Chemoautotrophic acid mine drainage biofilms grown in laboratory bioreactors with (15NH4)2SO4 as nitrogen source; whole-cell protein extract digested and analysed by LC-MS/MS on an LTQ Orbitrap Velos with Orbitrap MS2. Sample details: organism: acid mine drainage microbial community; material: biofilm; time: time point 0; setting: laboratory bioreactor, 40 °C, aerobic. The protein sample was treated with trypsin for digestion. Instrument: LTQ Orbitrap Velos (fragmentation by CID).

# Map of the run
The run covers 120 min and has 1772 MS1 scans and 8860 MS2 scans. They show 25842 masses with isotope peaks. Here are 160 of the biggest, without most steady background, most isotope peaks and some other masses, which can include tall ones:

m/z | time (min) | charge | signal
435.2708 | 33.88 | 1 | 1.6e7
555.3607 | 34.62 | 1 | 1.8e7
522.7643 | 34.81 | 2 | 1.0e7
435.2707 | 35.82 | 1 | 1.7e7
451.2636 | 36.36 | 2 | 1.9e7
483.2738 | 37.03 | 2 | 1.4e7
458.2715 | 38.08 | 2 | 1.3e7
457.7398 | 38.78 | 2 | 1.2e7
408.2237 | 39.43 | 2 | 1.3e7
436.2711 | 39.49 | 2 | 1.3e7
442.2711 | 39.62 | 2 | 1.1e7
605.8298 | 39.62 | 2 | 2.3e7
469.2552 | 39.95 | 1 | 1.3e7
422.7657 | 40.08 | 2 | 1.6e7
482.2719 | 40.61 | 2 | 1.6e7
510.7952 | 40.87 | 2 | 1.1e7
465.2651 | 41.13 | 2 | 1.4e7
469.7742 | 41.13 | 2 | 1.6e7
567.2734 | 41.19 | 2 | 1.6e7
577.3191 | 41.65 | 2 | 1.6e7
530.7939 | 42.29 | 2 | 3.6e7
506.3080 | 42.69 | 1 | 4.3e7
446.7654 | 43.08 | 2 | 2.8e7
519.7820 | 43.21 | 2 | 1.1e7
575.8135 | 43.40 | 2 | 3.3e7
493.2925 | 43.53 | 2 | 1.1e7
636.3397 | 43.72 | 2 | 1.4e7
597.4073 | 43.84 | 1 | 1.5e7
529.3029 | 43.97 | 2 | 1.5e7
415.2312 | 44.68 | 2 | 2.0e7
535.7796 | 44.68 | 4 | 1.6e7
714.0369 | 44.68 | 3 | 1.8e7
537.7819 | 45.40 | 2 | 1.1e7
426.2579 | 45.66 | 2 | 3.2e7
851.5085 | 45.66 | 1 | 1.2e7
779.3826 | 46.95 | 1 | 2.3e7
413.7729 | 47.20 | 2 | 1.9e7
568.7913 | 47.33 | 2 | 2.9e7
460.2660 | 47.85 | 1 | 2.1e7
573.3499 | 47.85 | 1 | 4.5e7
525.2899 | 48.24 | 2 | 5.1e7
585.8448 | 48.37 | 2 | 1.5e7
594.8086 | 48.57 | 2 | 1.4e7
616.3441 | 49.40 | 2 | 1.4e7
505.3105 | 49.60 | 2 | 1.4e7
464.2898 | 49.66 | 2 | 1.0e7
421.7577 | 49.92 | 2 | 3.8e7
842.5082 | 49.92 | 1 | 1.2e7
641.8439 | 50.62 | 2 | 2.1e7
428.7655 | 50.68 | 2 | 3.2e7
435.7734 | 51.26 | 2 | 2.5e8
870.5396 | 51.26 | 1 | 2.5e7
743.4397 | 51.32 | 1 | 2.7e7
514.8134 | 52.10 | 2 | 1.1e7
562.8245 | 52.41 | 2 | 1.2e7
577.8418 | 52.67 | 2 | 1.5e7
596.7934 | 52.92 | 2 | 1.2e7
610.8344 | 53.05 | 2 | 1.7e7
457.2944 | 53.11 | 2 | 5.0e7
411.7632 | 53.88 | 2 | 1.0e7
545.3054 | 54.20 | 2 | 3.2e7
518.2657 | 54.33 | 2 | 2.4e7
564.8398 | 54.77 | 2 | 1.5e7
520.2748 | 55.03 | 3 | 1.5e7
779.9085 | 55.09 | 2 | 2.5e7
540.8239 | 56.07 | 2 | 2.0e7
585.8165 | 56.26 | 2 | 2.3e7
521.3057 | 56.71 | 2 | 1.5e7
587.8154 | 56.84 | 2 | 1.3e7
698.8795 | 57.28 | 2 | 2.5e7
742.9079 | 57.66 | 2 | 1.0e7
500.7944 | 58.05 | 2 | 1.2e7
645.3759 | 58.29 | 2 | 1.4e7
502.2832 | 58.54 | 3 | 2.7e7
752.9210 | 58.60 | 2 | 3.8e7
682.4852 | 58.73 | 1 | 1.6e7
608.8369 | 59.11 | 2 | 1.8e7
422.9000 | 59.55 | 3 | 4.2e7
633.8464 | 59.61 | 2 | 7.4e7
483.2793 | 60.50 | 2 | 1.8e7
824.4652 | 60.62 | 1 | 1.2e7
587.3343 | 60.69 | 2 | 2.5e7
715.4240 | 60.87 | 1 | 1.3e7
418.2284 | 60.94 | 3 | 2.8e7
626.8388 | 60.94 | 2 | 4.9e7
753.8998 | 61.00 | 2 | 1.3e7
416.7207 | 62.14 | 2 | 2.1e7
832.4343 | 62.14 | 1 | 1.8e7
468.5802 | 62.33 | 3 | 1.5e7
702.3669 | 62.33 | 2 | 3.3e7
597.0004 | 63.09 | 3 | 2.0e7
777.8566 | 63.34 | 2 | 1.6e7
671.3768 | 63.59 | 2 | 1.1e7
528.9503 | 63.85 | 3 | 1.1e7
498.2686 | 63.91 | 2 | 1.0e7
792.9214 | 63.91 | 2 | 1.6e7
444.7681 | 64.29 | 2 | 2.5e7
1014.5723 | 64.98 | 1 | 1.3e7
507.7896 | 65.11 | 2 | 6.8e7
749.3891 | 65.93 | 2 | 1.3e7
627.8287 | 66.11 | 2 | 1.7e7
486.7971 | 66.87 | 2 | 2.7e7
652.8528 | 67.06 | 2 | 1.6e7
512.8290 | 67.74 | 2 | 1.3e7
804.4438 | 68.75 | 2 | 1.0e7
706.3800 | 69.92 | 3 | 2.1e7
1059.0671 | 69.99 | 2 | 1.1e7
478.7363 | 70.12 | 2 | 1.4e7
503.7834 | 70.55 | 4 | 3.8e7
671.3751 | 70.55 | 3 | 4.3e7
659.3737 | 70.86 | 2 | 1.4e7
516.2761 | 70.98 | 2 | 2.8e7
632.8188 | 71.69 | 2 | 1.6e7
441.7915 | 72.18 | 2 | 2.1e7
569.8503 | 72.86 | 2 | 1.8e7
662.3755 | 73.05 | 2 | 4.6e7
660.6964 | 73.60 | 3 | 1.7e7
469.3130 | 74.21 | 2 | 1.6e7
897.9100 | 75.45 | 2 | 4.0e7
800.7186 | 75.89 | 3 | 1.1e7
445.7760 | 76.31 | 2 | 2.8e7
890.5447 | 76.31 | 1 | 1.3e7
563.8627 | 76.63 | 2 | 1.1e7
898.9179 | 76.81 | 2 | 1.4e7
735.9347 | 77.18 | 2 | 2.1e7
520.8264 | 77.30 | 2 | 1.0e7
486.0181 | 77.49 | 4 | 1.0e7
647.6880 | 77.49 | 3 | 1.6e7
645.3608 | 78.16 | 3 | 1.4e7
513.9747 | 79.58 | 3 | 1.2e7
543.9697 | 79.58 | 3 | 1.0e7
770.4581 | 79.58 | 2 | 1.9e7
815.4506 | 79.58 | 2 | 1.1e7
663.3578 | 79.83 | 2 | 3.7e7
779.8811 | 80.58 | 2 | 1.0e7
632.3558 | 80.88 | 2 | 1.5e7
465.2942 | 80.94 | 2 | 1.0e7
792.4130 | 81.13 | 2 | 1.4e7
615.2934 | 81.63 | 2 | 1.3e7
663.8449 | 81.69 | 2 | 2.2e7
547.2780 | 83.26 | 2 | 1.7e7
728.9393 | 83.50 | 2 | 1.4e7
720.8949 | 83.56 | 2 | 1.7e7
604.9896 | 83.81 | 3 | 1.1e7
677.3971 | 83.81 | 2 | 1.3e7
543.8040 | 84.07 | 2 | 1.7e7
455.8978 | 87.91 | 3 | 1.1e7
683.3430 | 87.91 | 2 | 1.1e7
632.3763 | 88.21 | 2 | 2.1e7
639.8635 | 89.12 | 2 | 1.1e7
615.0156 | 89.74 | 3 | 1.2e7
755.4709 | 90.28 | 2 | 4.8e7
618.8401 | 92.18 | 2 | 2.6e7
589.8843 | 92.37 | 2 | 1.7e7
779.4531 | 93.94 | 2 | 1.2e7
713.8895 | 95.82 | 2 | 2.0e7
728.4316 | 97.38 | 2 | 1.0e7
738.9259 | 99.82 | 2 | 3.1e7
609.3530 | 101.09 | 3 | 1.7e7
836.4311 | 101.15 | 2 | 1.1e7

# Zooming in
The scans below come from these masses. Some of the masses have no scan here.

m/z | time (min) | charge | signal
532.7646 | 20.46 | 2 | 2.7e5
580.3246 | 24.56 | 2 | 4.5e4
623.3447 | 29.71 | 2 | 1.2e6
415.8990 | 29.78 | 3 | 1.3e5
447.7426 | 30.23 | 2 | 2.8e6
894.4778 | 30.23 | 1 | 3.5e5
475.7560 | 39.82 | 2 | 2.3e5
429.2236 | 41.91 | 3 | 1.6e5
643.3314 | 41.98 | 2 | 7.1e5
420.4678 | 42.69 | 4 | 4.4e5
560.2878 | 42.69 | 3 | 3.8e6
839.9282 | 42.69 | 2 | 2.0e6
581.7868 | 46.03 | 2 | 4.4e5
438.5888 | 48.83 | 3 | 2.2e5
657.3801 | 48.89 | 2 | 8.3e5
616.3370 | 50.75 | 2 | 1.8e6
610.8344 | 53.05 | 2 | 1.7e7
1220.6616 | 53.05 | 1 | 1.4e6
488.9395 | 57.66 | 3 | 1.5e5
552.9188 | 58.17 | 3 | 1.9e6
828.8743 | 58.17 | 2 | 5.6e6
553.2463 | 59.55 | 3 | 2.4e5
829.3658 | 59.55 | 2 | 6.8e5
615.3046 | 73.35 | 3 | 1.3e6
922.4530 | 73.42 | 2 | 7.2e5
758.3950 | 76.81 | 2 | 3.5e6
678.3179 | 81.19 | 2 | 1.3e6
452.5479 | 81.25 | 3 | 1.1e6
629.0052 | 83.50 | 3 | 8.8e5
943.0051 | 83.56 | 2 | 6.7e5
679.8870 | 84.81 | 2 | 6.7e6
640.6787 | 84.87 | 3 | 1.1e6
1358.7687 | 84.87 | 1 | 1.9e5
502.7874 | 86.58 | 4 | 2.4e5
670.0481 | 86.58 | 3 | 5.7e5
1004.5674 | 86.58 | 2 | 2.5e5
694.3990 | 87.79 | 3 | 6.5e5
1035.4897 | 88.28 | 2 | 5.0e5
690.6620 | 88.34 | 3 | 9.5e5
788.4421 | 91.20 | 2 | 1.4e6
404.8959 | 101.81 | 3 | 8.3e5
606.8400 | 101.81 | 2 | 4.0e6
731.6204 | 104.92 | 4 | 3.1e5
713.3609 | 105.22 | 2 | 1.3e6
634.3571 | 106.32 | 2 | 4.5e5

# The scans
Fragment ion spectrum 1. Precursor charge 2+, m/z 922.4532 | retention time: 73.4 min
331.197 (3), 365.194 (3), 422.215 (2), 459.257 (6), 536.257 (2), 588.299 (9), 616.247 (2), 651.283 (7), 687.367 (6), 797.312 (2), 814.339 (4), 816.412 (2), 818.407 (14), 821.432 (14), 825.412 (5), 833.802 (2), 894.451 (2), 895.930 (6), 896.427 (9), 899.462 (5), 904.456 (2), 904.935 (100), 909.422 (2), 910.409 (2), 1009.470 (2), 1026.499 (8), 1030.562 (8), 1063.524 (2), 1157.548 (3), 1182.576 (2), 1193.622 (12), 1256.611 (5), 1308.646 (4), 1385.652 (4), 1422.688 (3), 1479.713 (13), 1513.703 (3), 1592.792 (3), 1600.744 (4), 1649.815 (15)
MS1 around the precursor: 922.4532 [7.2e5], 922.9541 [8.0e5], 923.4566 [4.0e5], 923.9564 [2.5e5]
Leading candidate: GHGLGNDYIVMVEGASPK
P(correct): 99%
Ions assigned: {"y3": 331.197, "y5": 459.257, "y6": 588.299, "y7": 687.367, "y8": 818.407, "y10": 1030.562, "y11": 1193.622, "y12": 1308.646, "y13": 1422.688, "y14": 1479.713, "y15": 1592.792, "y16": 1649.815, "y16^2+": 825.412, "b4": 365.194, "b5": 422.215, "b6": 536.257, "b7": 651.283, "b8": 814.339, "b10": 1026.499, "b11": 1157.548, "b12": 1256.611, "b13": 1385.652, "b15": 1513.703, "b16": 1600.744, "y9-18": 899.462, "y16-18^2+": 816.412, "b8-17": 797.312, "b9-18": 909.422, "b9-17": 910.409, "b10-17": 1009.470}

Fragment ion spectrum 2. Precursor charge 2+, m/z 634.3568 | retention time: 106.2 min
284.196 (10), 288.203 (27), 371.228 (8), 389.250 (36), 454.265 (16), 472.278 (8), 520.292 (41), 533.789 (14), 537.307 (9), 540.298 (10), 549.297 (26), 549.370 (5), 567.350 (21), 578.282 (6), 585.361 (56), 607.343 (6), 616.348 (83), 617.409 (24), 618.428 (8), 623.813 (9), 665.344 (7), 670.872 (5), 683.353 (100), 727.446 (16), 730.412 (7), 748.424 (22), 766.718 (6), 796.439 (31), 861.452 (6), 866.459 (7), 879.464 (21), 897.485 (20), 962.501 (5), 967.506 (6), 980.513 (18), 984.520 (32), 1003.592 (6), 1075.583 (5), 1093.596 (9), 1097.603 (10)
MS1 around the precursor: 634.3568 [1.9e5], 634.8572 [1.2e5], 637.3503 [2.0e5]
Leading candidate: GILSTLYMTLR
P(correct): 99%
Ions assigned: {"y2": 288.203, "y3": 389.250, "y4": 520.292, "y5": 683.353, "y6": 796.439, "y7": 897.485, "y8": 984.520, "y9": 1097.603, "b3": 284.196, "b4": 371.228, "b5": 472.278, "b6": 585.361, "b7": 748.424, "b8": 879.464, "b9": 980.513, "b10": 1093.596, "y5-18": 665.344, "y9-18^2+": 540.298, "b5-18": 454.265, "b6-18": 567.350, "b7-18": 730.412, "b8-18": 861.452, "b9-18": 962.501, "b10-18": 1075.583}

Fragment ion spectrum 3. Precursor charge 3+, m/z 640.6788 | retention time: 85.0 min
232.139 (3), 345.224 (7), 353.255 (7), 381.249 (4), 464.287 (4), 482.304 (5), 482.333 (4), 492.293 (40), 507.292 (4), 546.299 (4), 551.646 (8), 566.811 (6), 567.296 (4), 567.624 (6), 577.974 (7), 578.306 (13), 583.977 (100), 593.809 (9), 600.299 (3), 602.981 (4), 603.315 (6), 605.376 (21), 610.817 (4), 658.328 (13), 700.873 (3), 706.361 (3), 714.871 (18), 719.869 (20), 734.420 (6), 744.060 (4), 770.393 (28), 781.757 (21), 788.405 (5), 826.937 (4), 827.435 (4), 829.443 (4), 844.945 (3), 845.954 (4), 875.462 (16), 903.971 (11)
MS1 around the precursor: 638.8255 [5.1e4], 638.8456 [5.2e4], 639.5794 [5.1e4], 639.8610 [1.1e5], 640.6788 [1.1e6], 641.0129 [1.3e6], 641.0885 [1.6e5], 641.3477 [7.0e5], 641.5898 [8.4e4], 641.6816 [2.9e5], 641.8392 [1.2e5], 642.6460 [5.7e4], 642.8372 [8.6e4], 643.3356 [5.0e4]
Leading candidate: unassigned

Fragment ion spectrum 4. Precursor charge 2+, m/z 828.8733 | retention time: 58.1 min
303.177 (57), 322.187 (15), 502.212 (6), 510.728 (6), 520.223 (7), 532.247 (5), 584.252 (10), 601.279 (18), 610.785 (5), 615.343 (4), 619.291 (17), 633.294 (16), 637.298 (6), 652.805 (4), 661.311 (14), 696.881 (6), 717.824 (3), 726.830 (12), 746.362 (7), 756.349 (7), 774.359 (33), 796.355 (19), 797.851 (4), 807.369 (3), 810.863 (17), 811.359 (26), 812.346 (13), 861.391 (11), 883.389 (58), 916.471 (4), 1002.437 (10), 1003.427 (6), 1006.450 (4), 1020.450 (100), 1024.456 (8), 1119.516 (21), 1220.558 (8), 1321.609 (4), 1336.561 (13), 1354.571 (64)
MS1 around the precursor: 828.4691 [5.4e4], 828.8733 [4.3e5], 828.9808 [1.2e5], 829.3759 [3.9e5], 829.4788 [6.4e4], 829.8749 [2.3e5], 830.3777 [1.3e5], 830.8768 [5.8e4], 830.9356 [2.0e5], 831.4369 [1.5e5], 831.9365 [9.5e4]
Leading candidate: GFMTTVHSYTNDQR
P(correct): 99%
Ions assigned: {"y2": 303.177, "y4": 532.247, "y5": 633.294, "y6": 796.355, "y7": 883.389, "y8": 1020.450, "y8^2+": 510.728, "y9": 1119.516, "y10": 1220.558, "y10^2+": 610.785, "y11": 1321.609, "y11^2+": 661.311, "y12^2+": 726.830, "b6": 637.298, "b7": 774.359, "b8": 861.391, "b9": 1024.456, "b12": 1354.571, "y8-18": 1002.437, "y8-17": 1003.427, "y8-17^2+": 502.212, "y12-18^2+": 717.824, "b5-18": 520.223, "b6-18": 619.291, "b7-18": 756.349, "b9-18": 1006.450, "b12-18": 1336.561, "a7": 746.362}

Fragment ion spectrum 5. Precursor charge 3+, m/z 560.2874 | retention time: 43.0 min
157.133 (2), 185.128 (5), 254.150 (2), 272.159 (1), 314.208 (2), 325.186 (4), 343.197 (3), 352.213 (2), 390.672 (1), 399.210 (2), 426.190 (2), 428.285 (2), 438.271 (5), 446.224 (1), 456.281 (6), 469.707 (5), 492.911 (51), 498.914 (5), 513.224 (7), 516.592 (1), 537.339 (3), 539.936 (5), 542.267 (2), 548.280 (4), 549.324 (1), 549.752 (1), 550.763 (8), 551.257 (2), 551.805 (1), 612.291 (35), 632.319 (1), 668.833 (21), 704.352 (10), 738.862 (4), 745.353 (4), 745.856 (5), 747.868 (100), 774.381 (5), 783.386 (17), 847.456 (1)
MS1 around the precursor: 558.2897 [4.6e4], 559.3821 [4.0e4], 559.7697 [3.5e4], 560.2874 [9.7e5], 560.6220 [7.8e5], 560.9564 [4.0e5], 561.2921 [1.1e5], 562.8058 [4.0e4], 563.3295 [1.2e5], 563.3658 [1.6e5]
Leading candidate: IASAIVVSSAHQ(+0.98)DHSR
P(correct): 95%
Ions assigned: {"y3": 399.210, "y6^2+": 390.672, "y7^2+": 426.190, "y8^2+": 469.707, "y9^2+": 513.224, "y11^2+": 612.291, "y12^2+": 668.833, "y13^2+": 704.352, "y14^2+": 747.868, "y14^3+": 498.914, "y15^2+": 783.386, "b2": 185.128, "b3": 272.159, "b4": 343.197, "b5": 456.281, "y14-18^2+": 738.862, "y15-18^2+": 774.381, "b3-18": 254.150, "b4-18": 325.186, "b5-18": 438.271, "b6-18": 537.339, "b13-17^2+": 632.319, "a2": 157.133, "a5": 428.285}

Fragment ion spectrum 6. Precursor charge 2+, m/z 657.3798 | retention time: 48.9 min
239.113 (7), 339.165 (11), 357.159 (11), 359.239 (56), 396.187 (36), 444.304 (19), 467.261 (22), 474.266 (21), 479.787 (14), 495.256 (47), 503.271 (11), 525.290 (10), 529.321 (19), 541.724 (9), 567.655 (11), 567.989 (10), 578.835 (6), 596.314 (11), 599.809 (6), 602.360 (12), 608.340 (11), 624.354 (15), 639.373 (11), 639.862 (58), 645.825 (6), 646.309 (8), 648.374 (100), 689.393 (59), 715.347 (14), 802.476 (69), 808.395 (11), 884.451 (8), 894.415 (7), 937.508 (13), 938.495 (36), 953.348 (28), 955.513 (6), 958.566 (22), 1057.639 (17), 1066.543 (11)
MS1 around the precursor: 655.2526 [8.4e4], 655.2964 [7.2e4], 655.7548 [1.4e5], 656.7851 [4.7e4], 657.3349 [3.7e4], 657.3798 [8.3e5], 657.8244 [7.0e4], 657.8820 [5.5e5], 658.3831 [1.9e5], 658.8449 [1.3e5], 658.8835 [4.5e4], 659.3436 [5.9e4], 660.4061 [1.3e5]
Leading candidate: QQVGVISKDALR
P(correct): 99%
Ions assigned: {"y3": 359.239, "y4": 474.266, "y5": 602.360, "y6": 689.393, "y7": 802.476, "y9": 958.566, "y9^2+": 479.787, "y10": 1057.639, "y10^2+": 529.321, "b9": 955.513, "b2-18": 239.113, "b3-17": 339.165, "b4-17": 396.187, "b5-17": 495.256, "b6-17": 608.340, "b9-18": 937.508, "b9-17": 938.495, "prec-18^2+": 648.374}

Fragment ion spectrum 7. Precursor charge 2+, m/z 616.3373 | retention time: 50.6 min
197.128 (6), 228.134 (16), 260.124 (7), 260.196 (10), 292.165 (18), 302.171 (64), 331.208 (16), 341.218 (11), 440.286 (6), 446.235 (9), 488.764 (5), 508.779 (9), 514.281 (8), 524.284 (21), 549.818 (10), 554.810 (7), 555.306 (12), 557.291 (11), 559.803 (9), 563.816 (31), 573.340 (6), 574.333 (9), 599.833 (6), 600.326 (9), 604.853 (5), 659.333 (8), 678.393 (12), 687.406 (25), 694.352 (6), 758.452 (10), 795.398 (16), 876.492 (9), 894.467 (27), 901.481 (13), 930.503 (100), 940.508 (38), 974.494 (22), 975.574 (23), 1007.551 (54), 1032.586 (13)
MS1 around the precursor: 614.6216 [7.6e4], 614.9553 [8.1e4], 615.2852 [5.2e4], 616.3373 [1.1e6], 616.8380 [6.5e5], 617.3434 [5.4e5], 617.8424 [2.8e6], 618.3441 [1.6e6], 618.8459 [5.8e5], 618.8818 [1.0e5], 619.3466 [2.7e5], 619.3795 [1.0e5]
Leading candidate: YKPLASNGVPVS
P(correct): 90%
Ions assigned: {"y3": 302.171, "y7": 659.333, "y10": 940.508, "b2": 292.165, "b5": 573.340, "b9": 930.503, "b10^2+": 514.281, "b11^2+": 563.816, "b11-18^2+": 554.810, "b11-17^2+": 555.306, "internal VP": 197.128}

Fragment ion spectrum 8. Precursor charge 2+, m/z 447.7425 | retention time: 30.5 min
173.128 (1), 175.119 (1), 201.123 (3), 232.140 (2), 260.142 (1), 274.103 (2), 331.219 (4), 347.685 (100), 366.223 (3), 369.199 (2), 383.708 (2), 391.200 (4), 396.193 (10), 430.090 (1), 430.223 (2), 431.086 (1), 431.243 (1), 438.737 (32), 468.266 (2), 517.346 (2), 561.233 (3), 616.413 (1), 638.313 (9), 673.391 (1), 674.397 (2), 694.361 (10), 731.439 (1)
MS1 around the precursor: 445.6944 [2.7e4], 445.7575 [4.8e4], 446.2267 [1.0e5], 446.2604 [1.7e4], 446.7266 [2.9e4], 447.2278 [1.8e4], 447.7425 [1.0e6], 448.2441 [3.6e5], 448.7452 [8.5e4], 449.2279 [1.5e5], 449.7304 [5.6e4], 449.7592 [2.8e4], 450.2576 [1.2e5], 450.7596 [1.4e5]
Leading candidate: LSPEVHGR
P(correct): 99%
Ions assigned: {"y1": 175.119, "y2": 232.140, "y3": 369.199, "y4": 468.266, "y6": 694.361, "y6^2+": 347.685, "y7^2+": 391.200, "b2": 201.123, "a2": 173.128, "prec-18^2+": 438.737}

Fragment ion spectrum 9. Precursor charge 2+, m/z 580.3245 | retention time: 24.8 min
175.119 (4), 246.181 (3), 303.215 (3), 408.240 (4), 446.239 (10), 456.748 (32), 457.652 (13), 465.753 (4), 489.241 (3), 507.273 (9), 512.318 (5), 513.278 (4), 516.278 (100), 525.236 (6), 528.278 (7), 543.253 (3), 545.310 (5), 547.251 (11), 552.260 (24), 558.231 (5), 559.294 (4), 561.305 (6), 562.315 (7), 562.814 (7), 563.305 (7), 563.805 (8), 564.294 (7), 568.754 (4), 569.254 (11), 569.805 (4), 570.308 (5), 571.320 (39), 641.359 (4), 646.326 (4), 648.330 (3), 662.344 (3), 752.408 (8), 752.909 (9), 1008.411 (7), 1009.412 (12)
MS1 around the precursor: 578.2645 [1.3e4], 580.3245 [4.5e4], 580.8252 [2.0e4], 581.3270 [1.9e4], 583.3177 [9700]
Leading candidate: ILRQ(+0.98)ERDTK
P(correct): 95%
Ions assigned: {"y5": 648.330, "b4": 512.318, "b5": 641.359, "b7^2+": 456.748, "b8^2+": 507.273, "prec-18^2+": 571.320, "internal LRQ(+0.98)E": 528.278}

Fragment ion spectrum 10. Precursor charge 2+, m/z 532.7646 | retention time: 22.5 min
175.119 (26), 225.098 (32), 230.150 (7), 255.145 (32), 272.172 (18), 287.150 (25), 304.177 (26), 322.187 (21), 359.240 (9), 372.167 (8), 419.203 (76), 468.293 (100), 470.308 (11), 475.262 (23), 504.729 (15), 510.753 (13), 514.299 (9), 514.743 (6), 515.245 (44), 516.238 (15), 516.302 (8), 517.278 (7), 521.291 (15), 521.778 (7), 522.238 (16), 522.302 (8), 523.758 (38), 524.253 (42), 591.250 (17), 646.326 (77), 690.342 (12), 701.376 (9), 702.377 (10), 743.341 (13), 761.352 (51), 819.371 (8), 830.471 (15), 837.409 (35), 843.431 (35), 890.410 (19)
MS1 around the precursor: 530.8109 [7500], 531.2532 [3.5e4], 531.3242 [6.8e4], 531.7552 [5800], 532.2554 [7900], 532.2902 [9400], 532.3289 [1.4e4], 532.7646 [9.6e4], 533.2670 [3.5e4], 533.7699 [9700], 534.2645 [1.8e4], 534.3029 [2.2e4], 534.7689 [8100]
Leading candidate: FRDGNGTAAR
P(correct): 99%
Ions assigned: {"y1": 175.119, "y5": 475.262, "y7": 646.326, "y8": 761.352, "b2": 304.177, "b3": 419.203, "b8": 819.371, "b9": 890.410, "y8-18": 743.341, "b2-17": 287.150, "prec-18^2+": 523.758, "prec-17^2+": 524.253}

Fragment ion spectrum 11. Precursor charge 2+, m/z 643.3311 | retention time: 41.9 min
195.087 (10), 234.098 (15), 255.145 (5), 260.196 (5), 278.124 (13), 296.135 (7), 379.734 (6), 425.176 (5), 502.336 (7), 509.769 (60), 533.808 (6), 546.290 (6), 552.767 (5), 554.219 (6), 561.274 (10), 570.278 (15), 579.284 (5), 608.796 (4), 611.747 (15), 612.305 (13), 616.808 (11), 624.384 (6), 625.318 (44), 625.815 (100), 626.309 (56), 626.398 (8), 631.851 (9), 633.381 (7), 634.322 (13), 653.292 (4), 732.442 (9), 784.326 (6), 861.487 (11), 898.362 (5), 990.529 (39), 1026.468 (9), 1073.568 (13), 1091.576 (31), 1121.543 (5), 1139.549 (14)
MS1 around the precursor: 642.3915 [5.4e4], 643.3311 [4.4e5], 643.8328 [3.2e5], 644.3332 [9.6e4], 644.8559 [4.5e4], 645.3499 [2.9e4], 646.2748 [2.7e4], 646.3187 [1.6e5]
Leading candidate: GHTEEVMNKLK
P(correct): 99%
Ions assigned: {"y2": 260.196, "y4": 502.336, "y5": 633.381, "y6": 732.442, "y7": 861.487, "y8": 990.529, "y9": 1091.576, "y9^2+": 546.290, "b2": 195.087, "b3": 296.135, "b4": 425.176, "b5": 554.219, "b6": 653.292, "b7": 784.326, "b8": 898.362, "b9": 1026.468, "b10": 1139.549, "b10^2+": 570.278, "y9-18": 1073.568, "b3-18": 278.124, "b10-18": 1121.543, "b10-18^2+": 561.274, "prec-18^2+": 634.322}

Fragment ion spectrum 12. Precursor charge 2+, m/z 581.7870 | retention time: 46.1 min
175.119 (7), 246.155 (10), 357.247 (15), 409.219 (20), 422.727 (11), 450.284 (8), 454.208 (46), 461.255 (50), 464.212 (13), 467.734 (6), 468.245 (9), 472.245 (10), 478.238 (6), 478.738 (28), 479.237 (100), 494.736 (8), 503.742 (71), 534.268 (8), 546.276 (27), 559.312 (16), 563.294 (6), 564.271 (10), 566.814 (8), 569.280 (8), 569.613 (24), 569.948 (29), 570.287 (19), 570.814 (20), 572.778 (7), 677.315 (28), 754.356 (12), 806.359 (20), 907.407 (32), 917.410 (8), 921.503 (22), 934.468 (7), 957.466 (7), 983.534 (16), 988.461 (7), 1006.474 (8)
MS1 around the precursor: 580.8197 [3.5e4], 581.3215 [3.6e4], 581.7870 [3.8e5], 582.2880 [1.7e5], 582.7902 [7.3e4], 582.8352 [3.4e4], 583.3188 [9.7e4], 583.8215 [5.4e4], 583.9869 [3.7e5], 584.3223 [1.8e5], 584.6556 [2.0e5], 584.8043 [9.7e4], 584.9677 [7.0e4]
Leading candidate: GVVTQ(+0.98)MHYAR
P(correct): 99%
Ions assigned: {"y1": 175.119, "y2": 246.155, "y3": 409.219, "y4": 546.276, "y5": 677.315, "y6": 806.359, "y7": 907.407, "y7^2+": 454.208, "y8": 1006.474, "y8^2+": 503.742, "b7": 754.356, "b8": 917.410, "b9": 988.461, "b9^2+": 494.736, "b5-18": 468.245, "prec-18^2+": 572.778}

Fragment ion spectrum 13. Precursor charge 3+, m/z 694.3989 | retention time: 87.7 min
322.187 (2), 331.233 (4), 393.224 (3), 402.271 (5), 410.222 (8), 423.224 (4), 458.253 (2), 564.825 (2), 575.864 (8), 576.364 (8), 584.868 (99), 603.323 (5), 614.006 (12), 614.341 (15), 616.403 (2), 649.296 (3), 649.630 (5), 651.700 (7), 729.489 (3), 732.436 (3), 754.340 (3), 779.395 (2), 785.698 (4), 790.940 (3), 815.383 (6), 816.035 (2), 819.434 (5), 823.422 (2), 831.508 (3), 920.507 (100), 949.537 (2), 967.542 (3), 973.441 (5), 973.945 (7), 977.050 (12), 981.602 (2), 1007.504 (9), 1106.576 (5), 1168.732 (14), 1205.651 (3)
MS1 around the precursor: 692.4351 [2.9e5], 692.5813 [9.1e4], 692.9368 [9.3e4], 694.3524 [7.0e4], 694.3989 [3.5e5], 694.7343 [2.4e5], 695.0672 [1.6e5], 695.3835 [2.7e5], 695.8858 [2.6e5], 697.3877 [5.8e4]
Leading candidate: KIPSQDLEELLIAQVEKK
P(correct): 50%
Ions assigned: {"y16^2+": 920.507, "y16^3+": 614.006, "y17^2+": 977.050, "y17^3+": 651.700, "y5-17": 614.341}

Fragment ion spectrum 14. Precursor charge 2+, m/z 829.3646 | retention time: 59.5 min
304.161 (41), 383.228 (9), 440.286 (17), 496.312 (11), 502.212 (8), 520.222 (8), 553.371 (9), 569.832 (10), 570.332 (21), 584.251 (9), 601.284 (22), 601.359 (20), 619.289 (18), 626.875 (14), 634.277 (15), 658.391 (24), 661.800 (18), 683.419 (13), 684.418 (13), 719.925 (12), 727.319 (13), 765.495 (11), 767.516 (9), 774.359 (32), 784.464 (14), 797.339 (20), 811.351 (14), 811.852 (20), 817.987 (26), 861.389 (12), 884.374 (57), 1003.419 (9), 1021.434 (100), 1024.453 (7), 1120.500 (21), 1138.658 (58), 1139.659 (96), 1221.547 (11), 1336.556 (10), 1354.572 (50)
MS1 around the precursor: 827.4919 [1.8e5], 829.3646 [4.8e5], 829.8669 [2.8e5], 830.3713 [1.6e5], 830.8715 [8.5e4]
Against scan 4, this peptide measures about 0.98 Da heavier. The peaks in common include scan 4's b7, b8, b9 and b12. Shifted by that mass: that scan's y2 to 304.161, y5 to 634.277, y6 to 797.339, y7 to 884.374, y8 to 1021.434.
Leading candidate: GFMTTVHSYTNDQ(+0.98)R
P(correct): 99%
Ions assigned: {"y2": 304.161, "y5": 634.277, "y6": 797.339, "y7": 884.374, "y8": 1021.434, "y9": 1120.500, "y10": 1221.547, "y11^2+": 661.800, "y12^2+": 727.319, "b7": 774.359, "b8": 861.389, "b9": 1024.453, "b12": 1354.572, "y8-18": 1003.419, "y8-18^2+": 502.212, "b5-18": 520.222, "b6-18": 619.289, "b12-18": 1336.556}

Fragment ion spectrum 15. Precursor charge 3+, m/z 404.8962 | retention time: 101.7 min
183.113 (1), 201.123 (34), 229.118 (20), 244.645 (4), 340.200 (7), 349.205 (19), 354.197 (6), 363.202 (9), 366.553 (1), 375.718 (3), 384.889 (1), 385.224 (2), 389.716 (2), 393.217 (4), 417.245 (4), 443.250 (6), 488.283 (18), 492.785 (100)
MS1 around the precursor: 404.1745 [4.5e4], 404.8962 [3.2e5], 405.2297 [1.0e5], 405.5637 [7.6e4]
Leading candidate: DLVHFIAERL
P(correct): 90%
Ions assigned: {"y3": 417.245, "y4": 488.283, "y4^2+": 244.645, "y7^2+": 443.250, "y8^2+": 492.785, "y9^3+": 366.553, "b2": 229.118, "b6^2+": 363.202, "b6-18^2+": 354.197, "b7-18^2+": 389.716, "a2": 201.123}

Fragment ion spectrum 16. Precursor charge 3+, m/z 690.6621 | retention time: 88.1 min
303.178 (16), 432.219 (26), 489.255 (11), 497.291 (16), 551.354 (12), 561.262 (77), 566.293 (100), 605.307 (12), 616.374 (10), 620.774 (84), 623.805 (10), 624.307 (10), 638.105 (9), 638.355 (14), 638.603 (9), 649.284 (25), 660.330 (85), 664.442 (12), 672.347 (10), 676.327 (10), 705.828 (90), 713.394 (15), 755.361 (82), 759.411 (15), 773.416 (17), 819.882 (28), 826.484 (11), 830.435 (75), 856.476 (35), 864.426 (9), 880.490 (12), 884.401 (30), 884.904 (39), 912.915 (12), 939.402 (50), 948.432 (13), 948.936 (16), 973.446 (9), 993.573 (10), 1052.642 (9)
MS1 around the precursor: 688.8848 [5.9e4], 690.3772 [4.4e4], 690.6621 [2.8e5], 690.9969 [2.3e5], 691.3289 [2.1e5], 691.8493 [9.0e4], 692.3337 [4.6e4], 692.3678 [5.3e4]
Leading candidate: THYAGFFDPGFGLVEEGAR
P(correct): 99%
Ions assigned: {"y3": 303.178, "y4": 432.219, "y5": 561.262, "y6": 660.330, "y7": 773.416, "y8": 830.435, "y9^2+": 489.255, "y11^2+": 566.293, "y12^2+": 623.805, "b8": 939.402, "b11^2+": 620.774, "b12^2+": 649.284, "b13^2+": 705.828, "b14^2+": 755.361, "b15^2+": 819.882, "b16^2+": 884.401, "b17^2+": 912.915, "b18^2+": 948.432, "y12^2+ isotope": 624.307, "b16^2+ isotope": 884.904, "b18^2+ isotope": 948.936}

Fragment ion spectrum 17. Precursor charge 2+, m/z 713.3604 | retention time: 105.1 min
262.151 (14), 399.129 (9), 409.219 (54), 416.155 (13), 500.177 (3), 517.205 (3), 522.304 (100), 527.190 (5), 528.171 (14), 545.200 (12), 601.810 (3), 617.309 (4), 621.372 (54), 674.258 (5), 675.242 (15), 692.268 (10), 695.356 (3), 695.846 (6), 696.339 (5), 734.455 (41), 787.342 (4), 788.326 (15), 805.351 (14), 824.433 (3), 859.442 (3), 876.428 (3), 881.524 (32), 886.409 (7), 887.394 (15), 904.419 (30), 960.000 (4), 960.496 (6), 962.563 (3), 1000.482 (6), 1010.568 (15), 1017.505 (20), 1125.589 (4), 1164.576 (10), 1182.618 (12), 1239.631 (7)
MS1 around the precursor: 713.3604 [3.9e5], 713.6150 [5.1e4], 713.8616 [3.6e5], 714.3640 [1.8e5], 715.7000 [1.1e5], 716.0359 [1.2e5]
Leading candidate: WGGDEFLVLFSR
P(correct): 99%
Ions assigned: {"y2": 262.151, "y3": 409.219, "y4": 522.304, "y5": 621.372, "y6": 734.455, "y7": 881.524, "y8": 1010.568, "y9": 1125.589, "y10": 1182.618, "y11": 1239.631, "b4": 416.155, "b5": 545.200, "b6": 692.268, "b7": 805.351, "b8": 904.419, "b9": 1017.505, "b10": 1164.576, "b5-18": 527.190, "b6-18": 674.258, "b7-18": 787.342, "b8-18": 886.409, "a5": 517.205, "a8": 876.428}

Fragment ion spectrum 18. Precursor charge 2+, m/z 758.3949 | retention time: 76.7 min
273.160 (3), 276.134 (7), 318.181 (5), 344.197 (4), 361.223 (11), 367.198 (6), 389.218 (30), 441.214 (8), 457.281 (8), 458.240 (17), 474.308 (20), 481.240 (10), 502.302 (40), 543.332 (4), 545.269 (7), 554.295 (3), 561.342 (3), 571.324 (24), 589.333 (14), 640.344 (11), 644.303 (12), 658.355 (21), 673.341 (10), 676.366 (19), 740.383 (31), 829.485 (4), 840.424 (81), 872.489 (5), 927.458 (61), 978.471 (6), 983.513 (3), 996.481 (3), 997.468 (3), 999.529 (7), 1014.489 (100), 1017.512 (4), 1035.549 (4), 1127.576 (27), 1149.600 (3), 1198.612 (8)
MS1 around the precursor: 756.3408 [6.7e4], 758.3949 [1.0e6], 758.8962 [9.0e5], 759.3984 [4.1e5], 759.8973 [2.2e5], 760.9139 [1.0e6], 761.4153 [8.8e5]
Leading candidate: IGFALSSPVYNGYK
P(correct): 99%
Ions assigned: {"y3": 367.198, "y4": 481.240, "y5": 644.303, "y7": 840.424, "y8": 927.458, "y9": 1014.489, "y10": 1127.576, "y11": 1198.612, "y12^2+": 673.341, "b3": 318.181, "b4": 389.218, "b5": 502.302, "b6": 589.333, "b7": 676.366, "b9": 872.489, "b10": 1035.549, "b11": 1149.600, "y9-18": 996.481, "y9-17": 997.468, "b6-18": 571.324, "b7-18": 658.355, "a4": 361.223, "a5": 474.308, "a6": 561.342, "internal GFA": 276.134}

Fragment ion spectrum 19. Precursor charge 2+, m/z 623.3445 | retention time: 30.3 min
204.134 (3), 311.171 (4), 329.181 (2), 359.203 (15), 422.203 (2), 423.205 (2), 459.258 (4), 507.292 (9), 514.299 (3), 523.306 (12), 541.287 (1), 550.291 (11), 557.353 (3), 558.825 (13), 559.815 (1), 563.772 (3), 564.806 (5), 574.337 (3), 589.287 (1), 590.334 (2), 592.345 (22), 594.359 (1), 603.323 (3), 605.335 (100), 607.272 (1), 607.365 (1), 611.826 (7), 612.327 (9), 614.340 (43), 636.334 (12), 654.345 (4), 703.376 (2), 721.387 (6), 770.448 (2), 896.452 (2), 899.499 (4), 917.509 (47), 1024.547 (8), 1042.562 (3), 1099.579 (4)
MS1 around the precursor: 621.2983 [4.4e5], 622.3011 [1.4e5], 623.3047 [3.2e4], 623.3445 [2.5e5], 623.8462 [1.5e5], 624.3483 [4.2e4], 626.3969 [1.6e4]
Leading candidate: Q(+0.98)AKPVEPYKGK
P(correct): 99%
Ions assigned: {"y2": 204.134, "y5": 592.345, "y6": 721.387, "y8": 917.509, "y8^2+": 459.258, "y9^2+": 523.306, "y10^2+": 558.825, "b3": 329.181, "b6": 654.345, "b9": 1042.562, "b10": 1099.579, "b10^2+": 550.291, "y6-18": 703.376, "y8-18": 899.499, "y9-18^2+": 514.299, "b3-18": 311.171, "b5-18": 507.292, "b6-18": 636.334, "b8-18": 896.452, "b9-18": 1024.547, "b10-18^2+": 541.287, "prec-18^2+": 614.340}

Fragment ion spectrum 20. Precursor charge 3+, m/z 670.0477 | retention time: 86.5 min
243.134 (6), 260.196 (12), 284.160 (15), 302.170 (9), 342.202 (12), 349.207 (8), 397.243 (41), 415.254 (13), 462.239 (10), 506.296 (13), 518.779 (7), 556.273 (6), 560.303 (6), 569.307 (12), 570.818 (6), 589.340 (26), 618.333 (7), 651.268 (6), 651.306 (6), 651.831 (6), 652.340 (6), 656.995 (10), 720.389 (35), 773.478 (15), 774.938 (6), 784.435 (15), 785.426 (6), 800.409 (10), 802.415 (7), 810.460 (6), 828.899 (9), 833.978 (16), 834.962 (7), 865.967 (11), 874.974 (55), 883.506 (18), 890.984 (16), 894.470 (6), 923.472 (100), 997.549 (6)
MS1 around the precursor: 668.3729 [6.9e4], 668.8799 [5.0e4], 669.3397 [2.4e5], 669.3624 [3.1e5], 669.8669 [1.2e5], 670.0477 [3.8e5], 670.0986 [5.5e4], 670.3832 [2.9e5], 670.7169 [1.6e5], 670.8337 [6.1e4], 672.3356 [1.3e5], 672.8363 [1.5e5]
Leading candidate: LEVVKGLEETHSLLAEIK
P(correct): 99%
Ions assigned: {"y2": 260.196, "y7": 773.478, "y9^2+": 506.296, "y10^2+": 570.818, "y13^2+": 720.389, "y14^2+": 784.435, "y15^2+": 833.978, "y16^2+": 883.506, "y16^3+": 589.340, "b2": 243.134, "b3": 342.202, "b9": 997.549, "b11^2+": 618.333, "b14^2+": 774.938, "b15^2+": 810.460, "b16^2+": 874.974, "b16-18^2+": 865.967}

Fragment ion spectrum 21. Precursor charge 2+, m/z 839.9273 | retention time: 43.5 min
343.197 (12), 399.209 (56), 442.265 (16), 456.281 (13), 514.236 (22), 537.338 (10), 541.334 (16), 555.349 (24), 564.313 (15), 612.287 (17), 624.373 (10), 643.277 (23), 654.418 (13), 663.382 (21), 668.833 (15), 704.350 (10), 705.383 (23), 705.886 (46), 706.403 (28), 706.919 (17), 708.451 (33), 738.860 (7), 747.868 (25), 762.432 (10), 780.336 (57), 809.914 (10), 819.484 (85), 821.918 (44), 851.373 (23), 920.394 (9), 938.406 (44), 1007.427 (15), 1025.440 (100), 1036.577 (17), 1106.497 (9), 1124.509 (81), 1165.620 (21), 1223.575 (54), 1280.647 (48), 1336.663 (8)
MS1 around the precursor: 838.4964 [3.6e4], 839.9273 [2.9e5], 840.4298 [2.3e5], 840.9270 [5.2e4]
Same neutral mass as scan 5, in a different charge state and at about the same time. Recurring here: scan 5's b4, b5, y3, y11^2+, y12^2+, y13^2+ and y14^2+.
Leading candidate: IASAIVVSSAHQ(+0.98)DHSR
P(correct): 99%
Ions assigned: {"y3": 399.209, "y4": 514.236, "y5": 643.277, "y6": 780.336, "y7": 851.373, "y8": 938.406, "y9": 1025.440, "y10": 1124.509, "y11": 1223.575, "y11^2+": 612.287, "y12": 1336.663, "y12^2+": 668.833, "y13^2+": 704.350, "y14^2+": 747.868, "b4": 343.197, "b5": 456.281, "b6": 555.349, "b7": 654.418, "b11": 1036.577, "b12": 1165.620, "b13": 1280.647, "y8-18": 920.394, "y9-18": 1007.427, "y10-18": 1106.497, "y14-18^2+": 738.860, "b6-18": 537.338}

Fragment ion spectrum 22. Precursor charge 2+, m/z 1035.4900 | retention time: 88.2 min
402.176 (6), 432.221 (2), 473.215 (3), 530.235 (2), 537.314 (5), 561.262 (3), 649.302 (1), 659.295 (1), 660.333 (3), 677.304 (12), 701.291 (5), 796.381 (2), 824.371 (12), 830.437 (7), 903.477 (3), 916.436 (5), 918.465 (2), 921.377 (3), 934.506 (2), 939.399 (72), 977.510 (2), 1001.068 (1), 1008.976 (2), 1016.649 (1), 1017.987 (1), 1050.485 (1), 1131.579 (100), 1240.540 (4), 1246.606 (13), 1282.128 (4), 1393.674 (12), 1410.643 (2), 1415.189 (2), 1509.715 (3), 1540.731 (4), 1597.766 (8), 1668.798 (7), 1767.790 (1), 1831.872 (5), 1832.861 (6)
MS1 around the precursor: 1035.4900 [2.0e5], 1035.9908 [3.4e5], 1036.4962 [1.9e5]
Same neutral mass as scan 16, at another charge and at about the same time. The peaks in common include that scan's b8, y4, y5, y6 and y8.
Leading candidate: THYAGFFDPGFGLVEEGAR
P(correct): 99%
Ions assigned: {"y4": 432.221, "y5": 561.262, "y6": 660.333, "y8": 830.437, "y9": 977.510, "y11": 1131.579, "y12": 1246.606, "y13": 1393.674, "y14": 1540.731, "y15": 1597.766, "y16": 1668.798, "y17": 1831.872, "y17^2+": 916.436, "b3": 402.176, "b4": 473.215, "b5": 530.235, "b6": 677.304, "b7": 824.371, "b8": 939.399, "b11": 1240.540, "b13": 1410.643, "b14": 1509.715, "b16": 1767.790, "b6-18": 659.295, "a7": 796.381, "y17 isotope": 1832.861}

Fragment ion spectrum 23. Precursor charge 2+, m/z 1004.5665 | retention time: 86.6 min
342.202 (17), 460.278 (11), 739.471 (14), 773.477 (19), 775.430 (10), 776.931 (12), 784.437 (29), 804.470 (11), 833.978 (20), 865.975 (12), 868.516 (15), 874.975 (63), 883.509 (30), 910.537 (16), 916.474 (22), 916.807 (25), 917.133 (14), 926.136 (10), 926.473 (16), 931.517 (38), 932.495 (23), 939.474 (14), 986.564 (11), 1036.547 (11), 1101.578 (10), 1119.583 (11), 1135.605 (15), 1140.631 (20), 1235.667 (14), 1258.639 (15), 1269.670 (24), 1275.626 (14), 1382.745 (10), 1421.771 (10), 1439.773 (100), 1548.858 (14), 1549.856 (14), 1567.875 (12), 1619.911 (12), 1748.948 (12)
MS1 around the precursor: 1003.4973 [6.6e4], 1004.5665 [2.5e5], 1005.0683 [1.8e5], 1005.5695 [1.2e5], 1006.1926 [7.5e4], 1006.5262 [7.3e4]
The same neutral mass as scan 20, at another charge and at about the same time. Recurring here: scan 20's b3, b16^2+, y7, y14^2+, y15^2+ and y16^2+.
Leading candidate: LEVVKGLEETHSLLAEIK
P(correct): 99%
Ions assigned: {"y4": 460.278, "y7": 773.477, "y8": 910.537, "y10": 1140.631, "y11": 1269.670, "y12": 1382.745, "y13": 1439.773, "y14": 1567.875, "y14^2+": 784.437, "y15^2+": 833.978, "y16^2+": 883.509, "b3": 342.202, "b7": 739.471, "b8": 868.516, "b11": 1235.667, "b14": 1548.858, "b15": 1619.911, "b16": 1748.948, "b16^2+": 874.975, "b17^2+": 931.517, "y13-18": 1421.771, "y14-18": 1549.856, "y14-18^2+": 775.430, "b16-18^2+": 865.975}

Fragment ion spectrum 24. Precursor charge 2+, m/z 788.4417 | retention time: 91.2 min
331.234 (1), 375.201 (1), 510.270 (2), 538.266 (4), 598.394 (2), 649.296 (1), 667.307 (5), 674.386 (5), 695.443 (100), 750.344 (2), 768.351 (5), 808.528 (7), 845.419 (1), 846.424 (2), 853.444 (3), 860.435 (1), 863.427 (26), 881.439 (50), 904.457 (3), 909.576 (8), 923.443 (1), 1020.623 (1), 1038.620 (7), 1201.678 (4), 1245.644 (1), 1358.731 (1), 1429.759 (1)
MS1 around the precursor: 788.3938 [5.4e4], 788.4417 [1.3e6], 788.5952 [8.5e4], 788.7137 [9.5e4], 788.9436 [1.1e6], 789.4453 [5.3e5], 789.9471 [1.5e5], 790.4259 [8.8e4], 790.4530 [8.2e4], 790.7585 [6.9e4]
Leading candidate: GGLFYETLPPGLLAK
P(correct): 99%
Ions assigned: {"y3": 331.234, "y6": 598.394, "y7": 695.443, "y8": 808.528, "y9": 909.576, "y10": 1038.620, "y11": 1201.678, "b4": 375.201, "b5": 538.266, "b6": 667.307, "b7": 768.351, "b8": 881.439, "b12": 1245.644, "b13": 1358.731, "b14": 1429.759, "b6-18": 649.296, "b7-18": 750.344, "b8-18": 863.427, "a5": 510.270, "a8": 853.444}

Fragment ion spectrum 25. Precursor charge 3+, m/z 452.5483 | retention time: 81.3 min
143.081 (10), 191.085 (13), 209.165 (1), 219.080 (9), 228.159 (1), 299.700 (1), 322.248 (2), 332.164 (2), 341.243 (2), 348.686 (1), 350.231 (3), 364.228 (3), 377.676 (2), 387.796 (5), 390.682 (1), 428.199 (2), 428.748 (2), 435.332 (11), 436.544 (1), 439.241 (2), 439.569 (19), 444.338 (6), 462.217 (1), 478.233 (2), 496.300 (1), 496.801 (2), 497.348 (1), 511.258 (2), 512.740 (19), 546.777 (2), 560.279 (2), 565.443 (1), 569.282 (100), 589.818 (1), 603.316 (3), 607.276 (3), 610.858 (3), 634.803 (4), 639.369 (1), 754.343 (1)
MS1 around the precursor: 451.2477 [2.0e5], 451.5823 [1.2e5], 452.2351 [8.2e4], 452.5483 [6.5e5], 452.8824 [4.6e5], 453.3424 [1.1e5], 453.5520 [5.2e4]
Leading candidate: SMITSFFEHEK
P(correct): 90%
Ions assigned: {"y7^2+": 462.217, "y8^2+": 512.740, "y9^2+": 569.282, "y10^2+": 634.803, "b2": 219.080, "b3": 332.164, "y9-18^2+": 560.279, "a2": 191.085}

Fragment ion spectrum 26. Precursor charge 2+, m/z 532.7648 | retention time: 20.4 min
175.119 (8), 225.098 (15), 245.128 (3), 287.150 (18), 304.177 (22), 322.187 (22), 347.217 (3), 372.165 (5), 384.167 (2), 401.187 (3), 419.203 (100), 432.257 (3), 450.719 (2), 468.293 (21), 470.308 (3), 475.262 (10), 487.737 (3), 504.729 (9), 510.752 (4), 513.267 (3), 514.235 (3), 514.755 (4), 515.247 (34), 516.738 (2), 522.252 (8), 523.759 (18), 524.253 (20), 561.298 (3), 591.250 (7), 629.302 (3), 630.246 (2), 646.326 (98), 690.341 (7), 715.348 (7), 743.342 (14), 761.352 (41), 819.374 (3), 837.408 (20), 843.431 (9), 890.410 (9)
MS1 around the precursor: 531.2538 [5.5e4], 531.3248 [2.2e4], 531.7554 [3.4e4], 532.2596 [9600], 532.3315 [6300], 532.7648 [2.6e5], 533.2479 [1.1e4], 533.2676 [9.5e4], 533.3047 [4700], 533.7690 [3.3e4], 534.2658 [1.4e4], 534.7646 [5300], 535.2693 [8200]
The same precursor as scan 10, but 2 min earlier. The peaks in common include scan 10's b2, b3, b8, b9, y1, y5, y7 and y8.
Leading candidate: FRDGNGTAAR
P(correct): 99%
Ions assigned: {"y1": 175.119, "y5": 475.262, "y7": 646.326, "y8": 761.352, "b2": 304.177, "b3": 419.203, "b8": 819.374, "b9": 890.410, "y7-17": 629.302, "y8-18": 743.342, "y9-17^2+": 450.719, "b2-17": 287.150, "prec-18^2+": 523.759, "prec-17^2+": 524.253}

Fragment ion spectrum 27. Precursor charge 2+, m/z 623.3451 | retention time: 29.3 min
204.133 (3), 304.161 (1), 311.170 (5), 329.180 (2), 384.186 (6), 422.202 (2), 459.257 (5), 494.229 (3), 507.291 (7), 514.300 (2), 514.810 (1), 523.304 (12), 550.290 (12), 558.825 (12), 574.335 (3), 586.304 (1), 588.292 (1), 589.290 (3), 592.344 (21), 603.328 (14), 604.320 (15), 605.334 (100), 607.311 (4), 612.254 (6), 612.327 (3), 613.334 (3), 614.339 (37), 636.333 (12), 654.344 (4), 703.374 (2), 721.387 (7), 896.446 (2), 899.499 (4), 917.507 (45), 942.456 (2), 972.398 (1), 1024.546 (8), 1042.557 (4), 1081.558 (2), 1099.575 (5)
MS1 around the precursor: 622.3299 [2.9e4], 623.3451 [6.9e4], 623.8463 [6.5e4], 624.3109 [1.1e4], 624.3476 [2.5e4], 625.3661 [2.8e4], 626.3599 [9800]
The same precursor as scan 19. Recurring here: that scan's b10^2+, y2, y5, y6, y8, y8^2+, y9^2+ and y10^2+.
Leading candidate: Q(+0.98)AKPVEPYKGK
P(correct): 99%
Ions assigned: {"y2": 204.133, "y5": 592.344, "y6": 721.387, "y8": 917.507, "y8^2+": 459.257, "y9^2+": 523.304, "y10^2+": 558.825, "b3": 329.180, "b6": 654.344, "b9": 1042.557, "b10": 1099.575, "b10^2+": 550.290, "y6-18": 703.374, "y8-18": 899.499, "y9-18^2+": 514.300, "b3-18": 311.170, "b5-18": 507.291, "b6-18": 636.333, "b8-18": 896.446, "b9-18": 1024.546, "b10-18": 1081.558, "prec-18^2+": 614.339}

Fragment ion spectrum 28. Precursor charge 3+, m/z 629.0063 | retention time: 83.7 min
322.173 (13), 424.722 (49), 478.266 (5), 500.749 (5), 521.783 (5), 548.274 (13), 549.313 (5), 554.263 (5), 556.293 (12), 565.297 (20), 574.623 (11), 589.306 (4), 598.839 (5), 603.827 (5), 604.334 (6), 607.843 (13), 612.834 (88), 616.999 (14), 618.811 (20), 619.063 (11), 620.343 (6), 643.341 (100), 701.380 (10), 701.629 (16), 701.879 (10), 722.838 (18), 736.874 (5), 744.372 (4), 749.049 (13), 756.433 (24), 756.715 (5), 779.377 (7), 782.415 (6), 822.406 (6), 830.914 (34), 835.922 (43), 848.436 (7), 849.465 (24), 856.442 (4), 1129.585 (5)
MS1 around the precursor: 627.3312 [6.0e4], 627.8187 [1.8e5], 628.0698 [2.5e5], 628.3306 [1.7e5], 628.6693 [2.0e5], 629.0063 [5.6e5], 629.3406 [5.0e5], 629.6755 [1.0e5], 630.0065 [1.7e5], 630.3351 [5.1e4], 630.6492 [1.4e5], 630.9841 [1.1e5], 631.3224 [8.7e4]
Leading candidate: YHSLIVLESSLPEEIR
P(correct): 90%
Ions assigned: {"y5": 643.341, "y5^2+": 322.173, "y6": 756.433, "b8^2+": 478.266, "b9^2+": 521.783, "b10": 1129.585, "b10^2+": 565.297, "b10-18^2+": 556.293, "b11-18^2+": 612.834}

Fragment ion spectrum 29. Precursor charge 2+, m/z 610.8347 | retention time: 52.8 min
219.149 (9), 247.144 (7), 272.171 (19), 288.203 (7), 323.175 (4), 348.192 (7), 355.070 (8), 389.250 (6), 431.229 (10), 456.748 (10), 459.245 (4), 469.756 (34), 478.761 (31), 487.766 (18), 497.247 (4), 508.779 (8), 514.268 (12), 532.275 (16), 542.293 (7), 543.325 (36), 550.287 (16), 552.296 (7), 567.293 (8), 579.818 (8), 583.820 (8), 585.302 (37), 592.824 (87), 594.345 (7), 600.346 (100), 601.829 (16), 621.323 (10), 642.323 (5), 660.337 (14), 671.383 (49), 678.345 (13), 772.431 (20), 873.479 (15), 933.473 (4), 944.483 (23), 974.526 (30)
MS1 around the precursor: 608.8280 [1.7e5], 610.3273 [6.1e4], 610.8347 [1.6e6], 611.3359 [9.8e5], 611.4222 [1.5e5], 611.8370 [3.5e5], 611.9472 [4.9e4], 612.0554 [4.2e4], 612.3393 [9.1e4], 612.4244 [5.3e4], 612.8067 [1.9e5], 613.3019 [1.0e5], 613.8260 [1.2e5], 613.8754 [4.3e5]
Leading candidate: VFTTTAGPGTLR
P(correct): 99%
Ions assigned: {"y2": 288.203, "y3": 389.250, "y5": 543.325, "y6": 600.346, "y7": 671.383, "y8": 772.431, "y9": 873.479, "y10": 974.526, "y10^2+": 487.766, "b2": 247.144, "b3": 348.192, "b5": 550.287, "b6": 621.323, "b7": 678.345, "b10": 933.473, "y10-18^2+": 478.761, "y11-18^2+": 552.296, "b4-18": 431.229, "b5-18": 532.275, "b7-18": 660.337, "a2": 219.149, "prec-18^2+": 601.829}

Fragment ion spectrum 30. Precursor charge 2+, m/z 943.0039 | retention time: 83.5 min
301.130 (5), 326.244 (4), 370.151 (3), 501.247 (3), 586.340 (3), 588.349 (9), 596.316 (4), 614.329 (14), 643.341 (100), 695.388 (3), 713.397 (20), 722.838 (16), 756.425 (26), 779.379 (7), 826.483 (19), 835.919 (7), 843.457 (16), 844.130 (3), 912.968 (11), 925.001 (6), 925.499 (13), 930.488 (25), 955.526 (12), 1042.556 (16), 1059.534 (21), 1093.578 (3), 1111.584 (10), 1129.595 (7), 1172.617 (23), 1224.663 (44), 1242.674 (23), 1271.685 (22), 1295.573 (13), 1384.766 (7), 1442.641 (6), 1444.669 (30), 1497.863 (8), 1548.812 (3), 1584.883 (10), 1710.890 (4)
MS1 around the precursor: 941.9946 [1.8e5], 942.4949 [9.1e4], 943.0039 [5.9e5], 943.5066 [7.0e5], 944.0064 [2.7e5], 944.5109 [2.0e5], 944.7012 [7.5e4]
Same neutral mass as scan 28, in a different charge state and at about the same time. Shared peaks include that scan's b10, y5 and y6.
Leading candidate: YHSLIVLESSLPEEIR
P(correct): 99%
Ions assigned: {"y5": 643.341, "y6": 756.425, "y7": 843.457, "y8": 930.488, "y9": 1059.534, "y10": 1172.617, "y11": 1271.685, "y12": 1384.766, "y13": 1497.863, "y14": 1584.883, "b2": 301.130, "b4": 501.247, "b5": 614.329, "b6": 713.397, "b7": 826.483, "b8": 955.526, "b9": 1042.556, "b10": 1129.595, "b11": 1242.674, "b15": 1710.890, "b3-18": 370.151, "b5-18": 596.316, "b6-18": 695.388, "b10-18": 1111.584, "b11-18": 1224.663, "internal LIV": 326.244}

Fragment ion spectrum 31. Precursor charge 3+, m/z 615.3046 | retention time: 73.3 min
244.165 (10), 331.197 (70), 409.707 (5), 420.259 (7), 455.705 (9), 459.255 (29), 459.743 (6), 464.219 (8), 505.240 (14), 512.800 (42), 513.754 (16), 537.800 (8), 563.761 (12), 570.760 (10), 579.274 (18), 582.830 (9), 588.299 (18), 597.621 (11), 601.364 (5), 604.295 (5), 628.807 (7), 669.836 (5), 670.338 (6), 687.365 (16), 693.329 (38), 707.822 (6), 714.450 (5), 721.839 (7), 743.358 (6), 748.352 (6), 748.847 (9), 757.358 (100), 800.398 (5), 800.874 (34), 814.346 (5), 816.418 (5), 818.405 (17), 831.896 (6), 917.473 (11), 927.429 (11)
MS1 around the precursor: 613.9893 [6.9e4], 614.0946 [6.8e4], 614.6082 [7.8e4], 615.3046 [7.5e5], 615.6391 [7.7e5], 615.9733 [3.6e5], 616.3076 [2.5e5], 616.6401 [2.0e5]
The same neutral mass as scan 1, in a different charge state and at about the same time. Recurring here: that scan's b8, y3, y5, y6, y7 and y8.
Leading candidate: GHGLGNDYIVMVEGASPK
P(correct): 99%
Ions assigned: {"y2": 244.165, "y3": 331.197, "y5": 459.255, "y6": 588.299, "y7": 687.365, "y8": 818.405, "y8^2+": 409.707, "y9": 917.473, "b8": 814.346, "b9": 927.429, "b9^2+": 464.219, "b10^2+": 513.754, "b11^2+": 579.274, "b12^2+": 628.807, "b13^2+": 693.329, "b14^2+": 721.839, "b15^2+": 757.358, "b16^2+": 800.874, "y7-17": 670.338, "y8-18": 800.398, "b9-17^2+": 455.705, "b10-17^2+": 505.240, "b11-17^2+": 570.760, "b15-18^2+": 748.352, "b15-17^2+": 748.847}

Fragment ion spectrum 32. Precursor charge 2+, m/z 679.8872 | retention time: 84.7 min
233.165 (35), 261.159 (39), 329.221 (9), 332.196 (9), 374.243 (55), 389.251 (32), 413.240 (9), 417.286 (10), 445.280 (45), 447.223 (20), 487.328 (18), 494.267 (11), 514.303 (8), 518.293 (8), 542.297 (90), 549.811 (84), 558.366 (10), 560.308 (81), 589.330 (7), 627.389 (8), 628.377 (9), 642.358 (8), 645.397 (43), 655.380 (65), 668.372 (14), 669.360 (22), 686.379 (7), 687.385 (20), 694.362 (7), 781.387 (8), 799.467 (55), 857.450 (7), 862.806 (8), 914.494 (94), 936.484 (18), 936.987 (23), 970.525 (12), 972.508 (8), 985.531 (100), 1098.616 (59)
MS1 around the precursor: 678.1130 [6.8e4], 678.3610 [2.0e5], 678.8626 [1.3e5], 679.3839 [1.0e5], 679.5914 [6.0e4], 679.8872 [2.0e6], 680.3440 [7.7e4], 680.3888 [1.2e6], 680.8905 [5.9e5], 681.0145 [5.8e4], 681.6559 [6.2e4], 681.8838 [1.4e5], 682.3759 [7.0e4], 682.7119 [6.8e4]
Leading candidate: LFIADIPAETLR
P(correct): 99%
Ions assigned: {"y3": 389.251, "y4": 518.293, "y5": 589.330, "y6": 686.379, "y7": 799.467, "y8": 914.494, "y9": 985.531, "y10": 1098.616, "y10^2+": 549.811, "b2": 261.159, "b3": 374.243, "b4": 445.280, "b5": 560.308, "b9": 970.525, "y6-18": 668.372, "y6-17": 669.360, "b5-18": 542.297, "b6-18": 655.380, "a2": 233.165, "a4": 417.286, "internal FIA": 332.196, "internal IADI": 413.240, "internal FIAD": 447.223}

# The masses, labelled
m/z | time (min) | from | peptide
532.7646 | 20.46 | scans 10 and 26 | FRDGNGTAAR
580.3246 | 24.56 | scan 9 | ILRQ(+0.98)ERDTK
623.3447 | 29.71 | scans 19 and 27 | Q(+0.98)AKPVEPYKGK
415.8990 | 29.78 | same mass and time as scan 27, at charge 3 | Q(+0.98)AKPVEPYKGK
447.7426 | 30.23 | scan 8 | LSPEVHGR
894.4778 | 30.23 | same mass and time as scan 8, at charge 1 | LSPEVHGR
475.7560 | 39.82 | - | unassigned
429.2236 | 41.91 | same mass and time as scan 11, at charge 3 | GHTEEVMNKLK
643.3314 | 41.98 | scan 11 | GHTEEVMNKLK
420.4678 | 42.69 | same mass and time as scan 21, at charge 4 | IASAIVVSSAHQ(+0.98)DHSR
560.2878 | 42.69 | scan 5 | IASAIVVSSAHQ(+0.98)DHSR
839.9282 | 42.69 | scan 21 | IASAIVVSSAHQ(+0.98)DHSR
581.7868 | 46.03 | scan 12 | GVVTQ(+0.98)MHYAR
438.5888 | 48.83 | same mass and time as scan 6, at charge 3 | QQVGVISKDALR
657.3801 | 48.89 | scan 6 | QQVGVISKDALR
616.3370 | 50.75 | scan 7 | YKPLASNGVPVS
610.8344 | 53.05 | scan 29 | VFTTTAGPGTLR
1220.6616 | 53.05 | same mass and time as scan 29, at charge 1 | VFTTTAGPGTLR
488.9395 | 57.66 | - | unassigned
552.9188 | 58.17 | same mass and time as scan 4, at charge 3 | GFMTTVHSYTNDQR
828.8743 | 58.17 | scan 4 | GFMTTVHSYTNDQR
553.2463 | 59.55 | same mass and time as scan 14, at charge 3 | GFMTTVHSYTNDQ(+0.98)R
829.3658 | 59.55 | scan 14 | GFMTTVHSYTNDQ(+0.98)R
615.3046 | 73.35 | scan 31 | GHGLGNDYIVMVEGASPK
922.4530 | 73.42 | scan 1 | GHGLGNDYIVMVEGASPK
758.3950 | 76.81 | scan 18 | IGFALSSPVYNGYK
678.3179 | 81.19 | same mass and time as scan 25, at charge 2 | SMITSFFEHEK
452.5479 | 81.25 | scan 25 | SMITSFFEHEK
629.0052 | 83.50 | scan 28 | YHSLIVLESSLPEEIR
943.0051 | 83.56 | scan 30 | YHSLIVLESSLPEEIR
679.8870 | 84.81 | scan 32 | LFIADIPAETLR
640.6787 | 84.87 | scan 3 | unassigned
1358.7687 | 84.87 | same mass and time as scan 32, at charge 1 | LFIADIPAETLR
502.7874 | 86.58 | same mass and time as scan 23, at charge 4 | LEVVKGLEETHSLLAEIK
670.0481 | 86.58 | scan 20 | LEVVKGLEETHSLLAEIK
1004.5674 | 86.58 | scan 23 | LEVVKGLEETHSLLAEIK
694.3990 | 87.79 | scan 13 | KIPSQDLEELLIAQVEKK (only a guess)
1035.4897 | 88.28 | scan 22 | THYAGFFDPGFGLVEEGAR
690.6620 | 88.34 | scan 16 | THYAGFFDPGFGLVEEGAR
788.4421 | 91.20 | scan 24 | GGLFYETLPPGLLAK
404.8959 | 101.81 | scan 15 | DLVHFIAERL
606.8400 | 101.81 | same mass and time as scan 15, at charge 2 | DLVHFIAERL
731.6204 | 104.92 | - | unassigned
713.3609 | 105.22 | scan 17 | WGGDEFLVLFSR
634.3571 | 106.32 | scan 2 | GILSTLYMTLR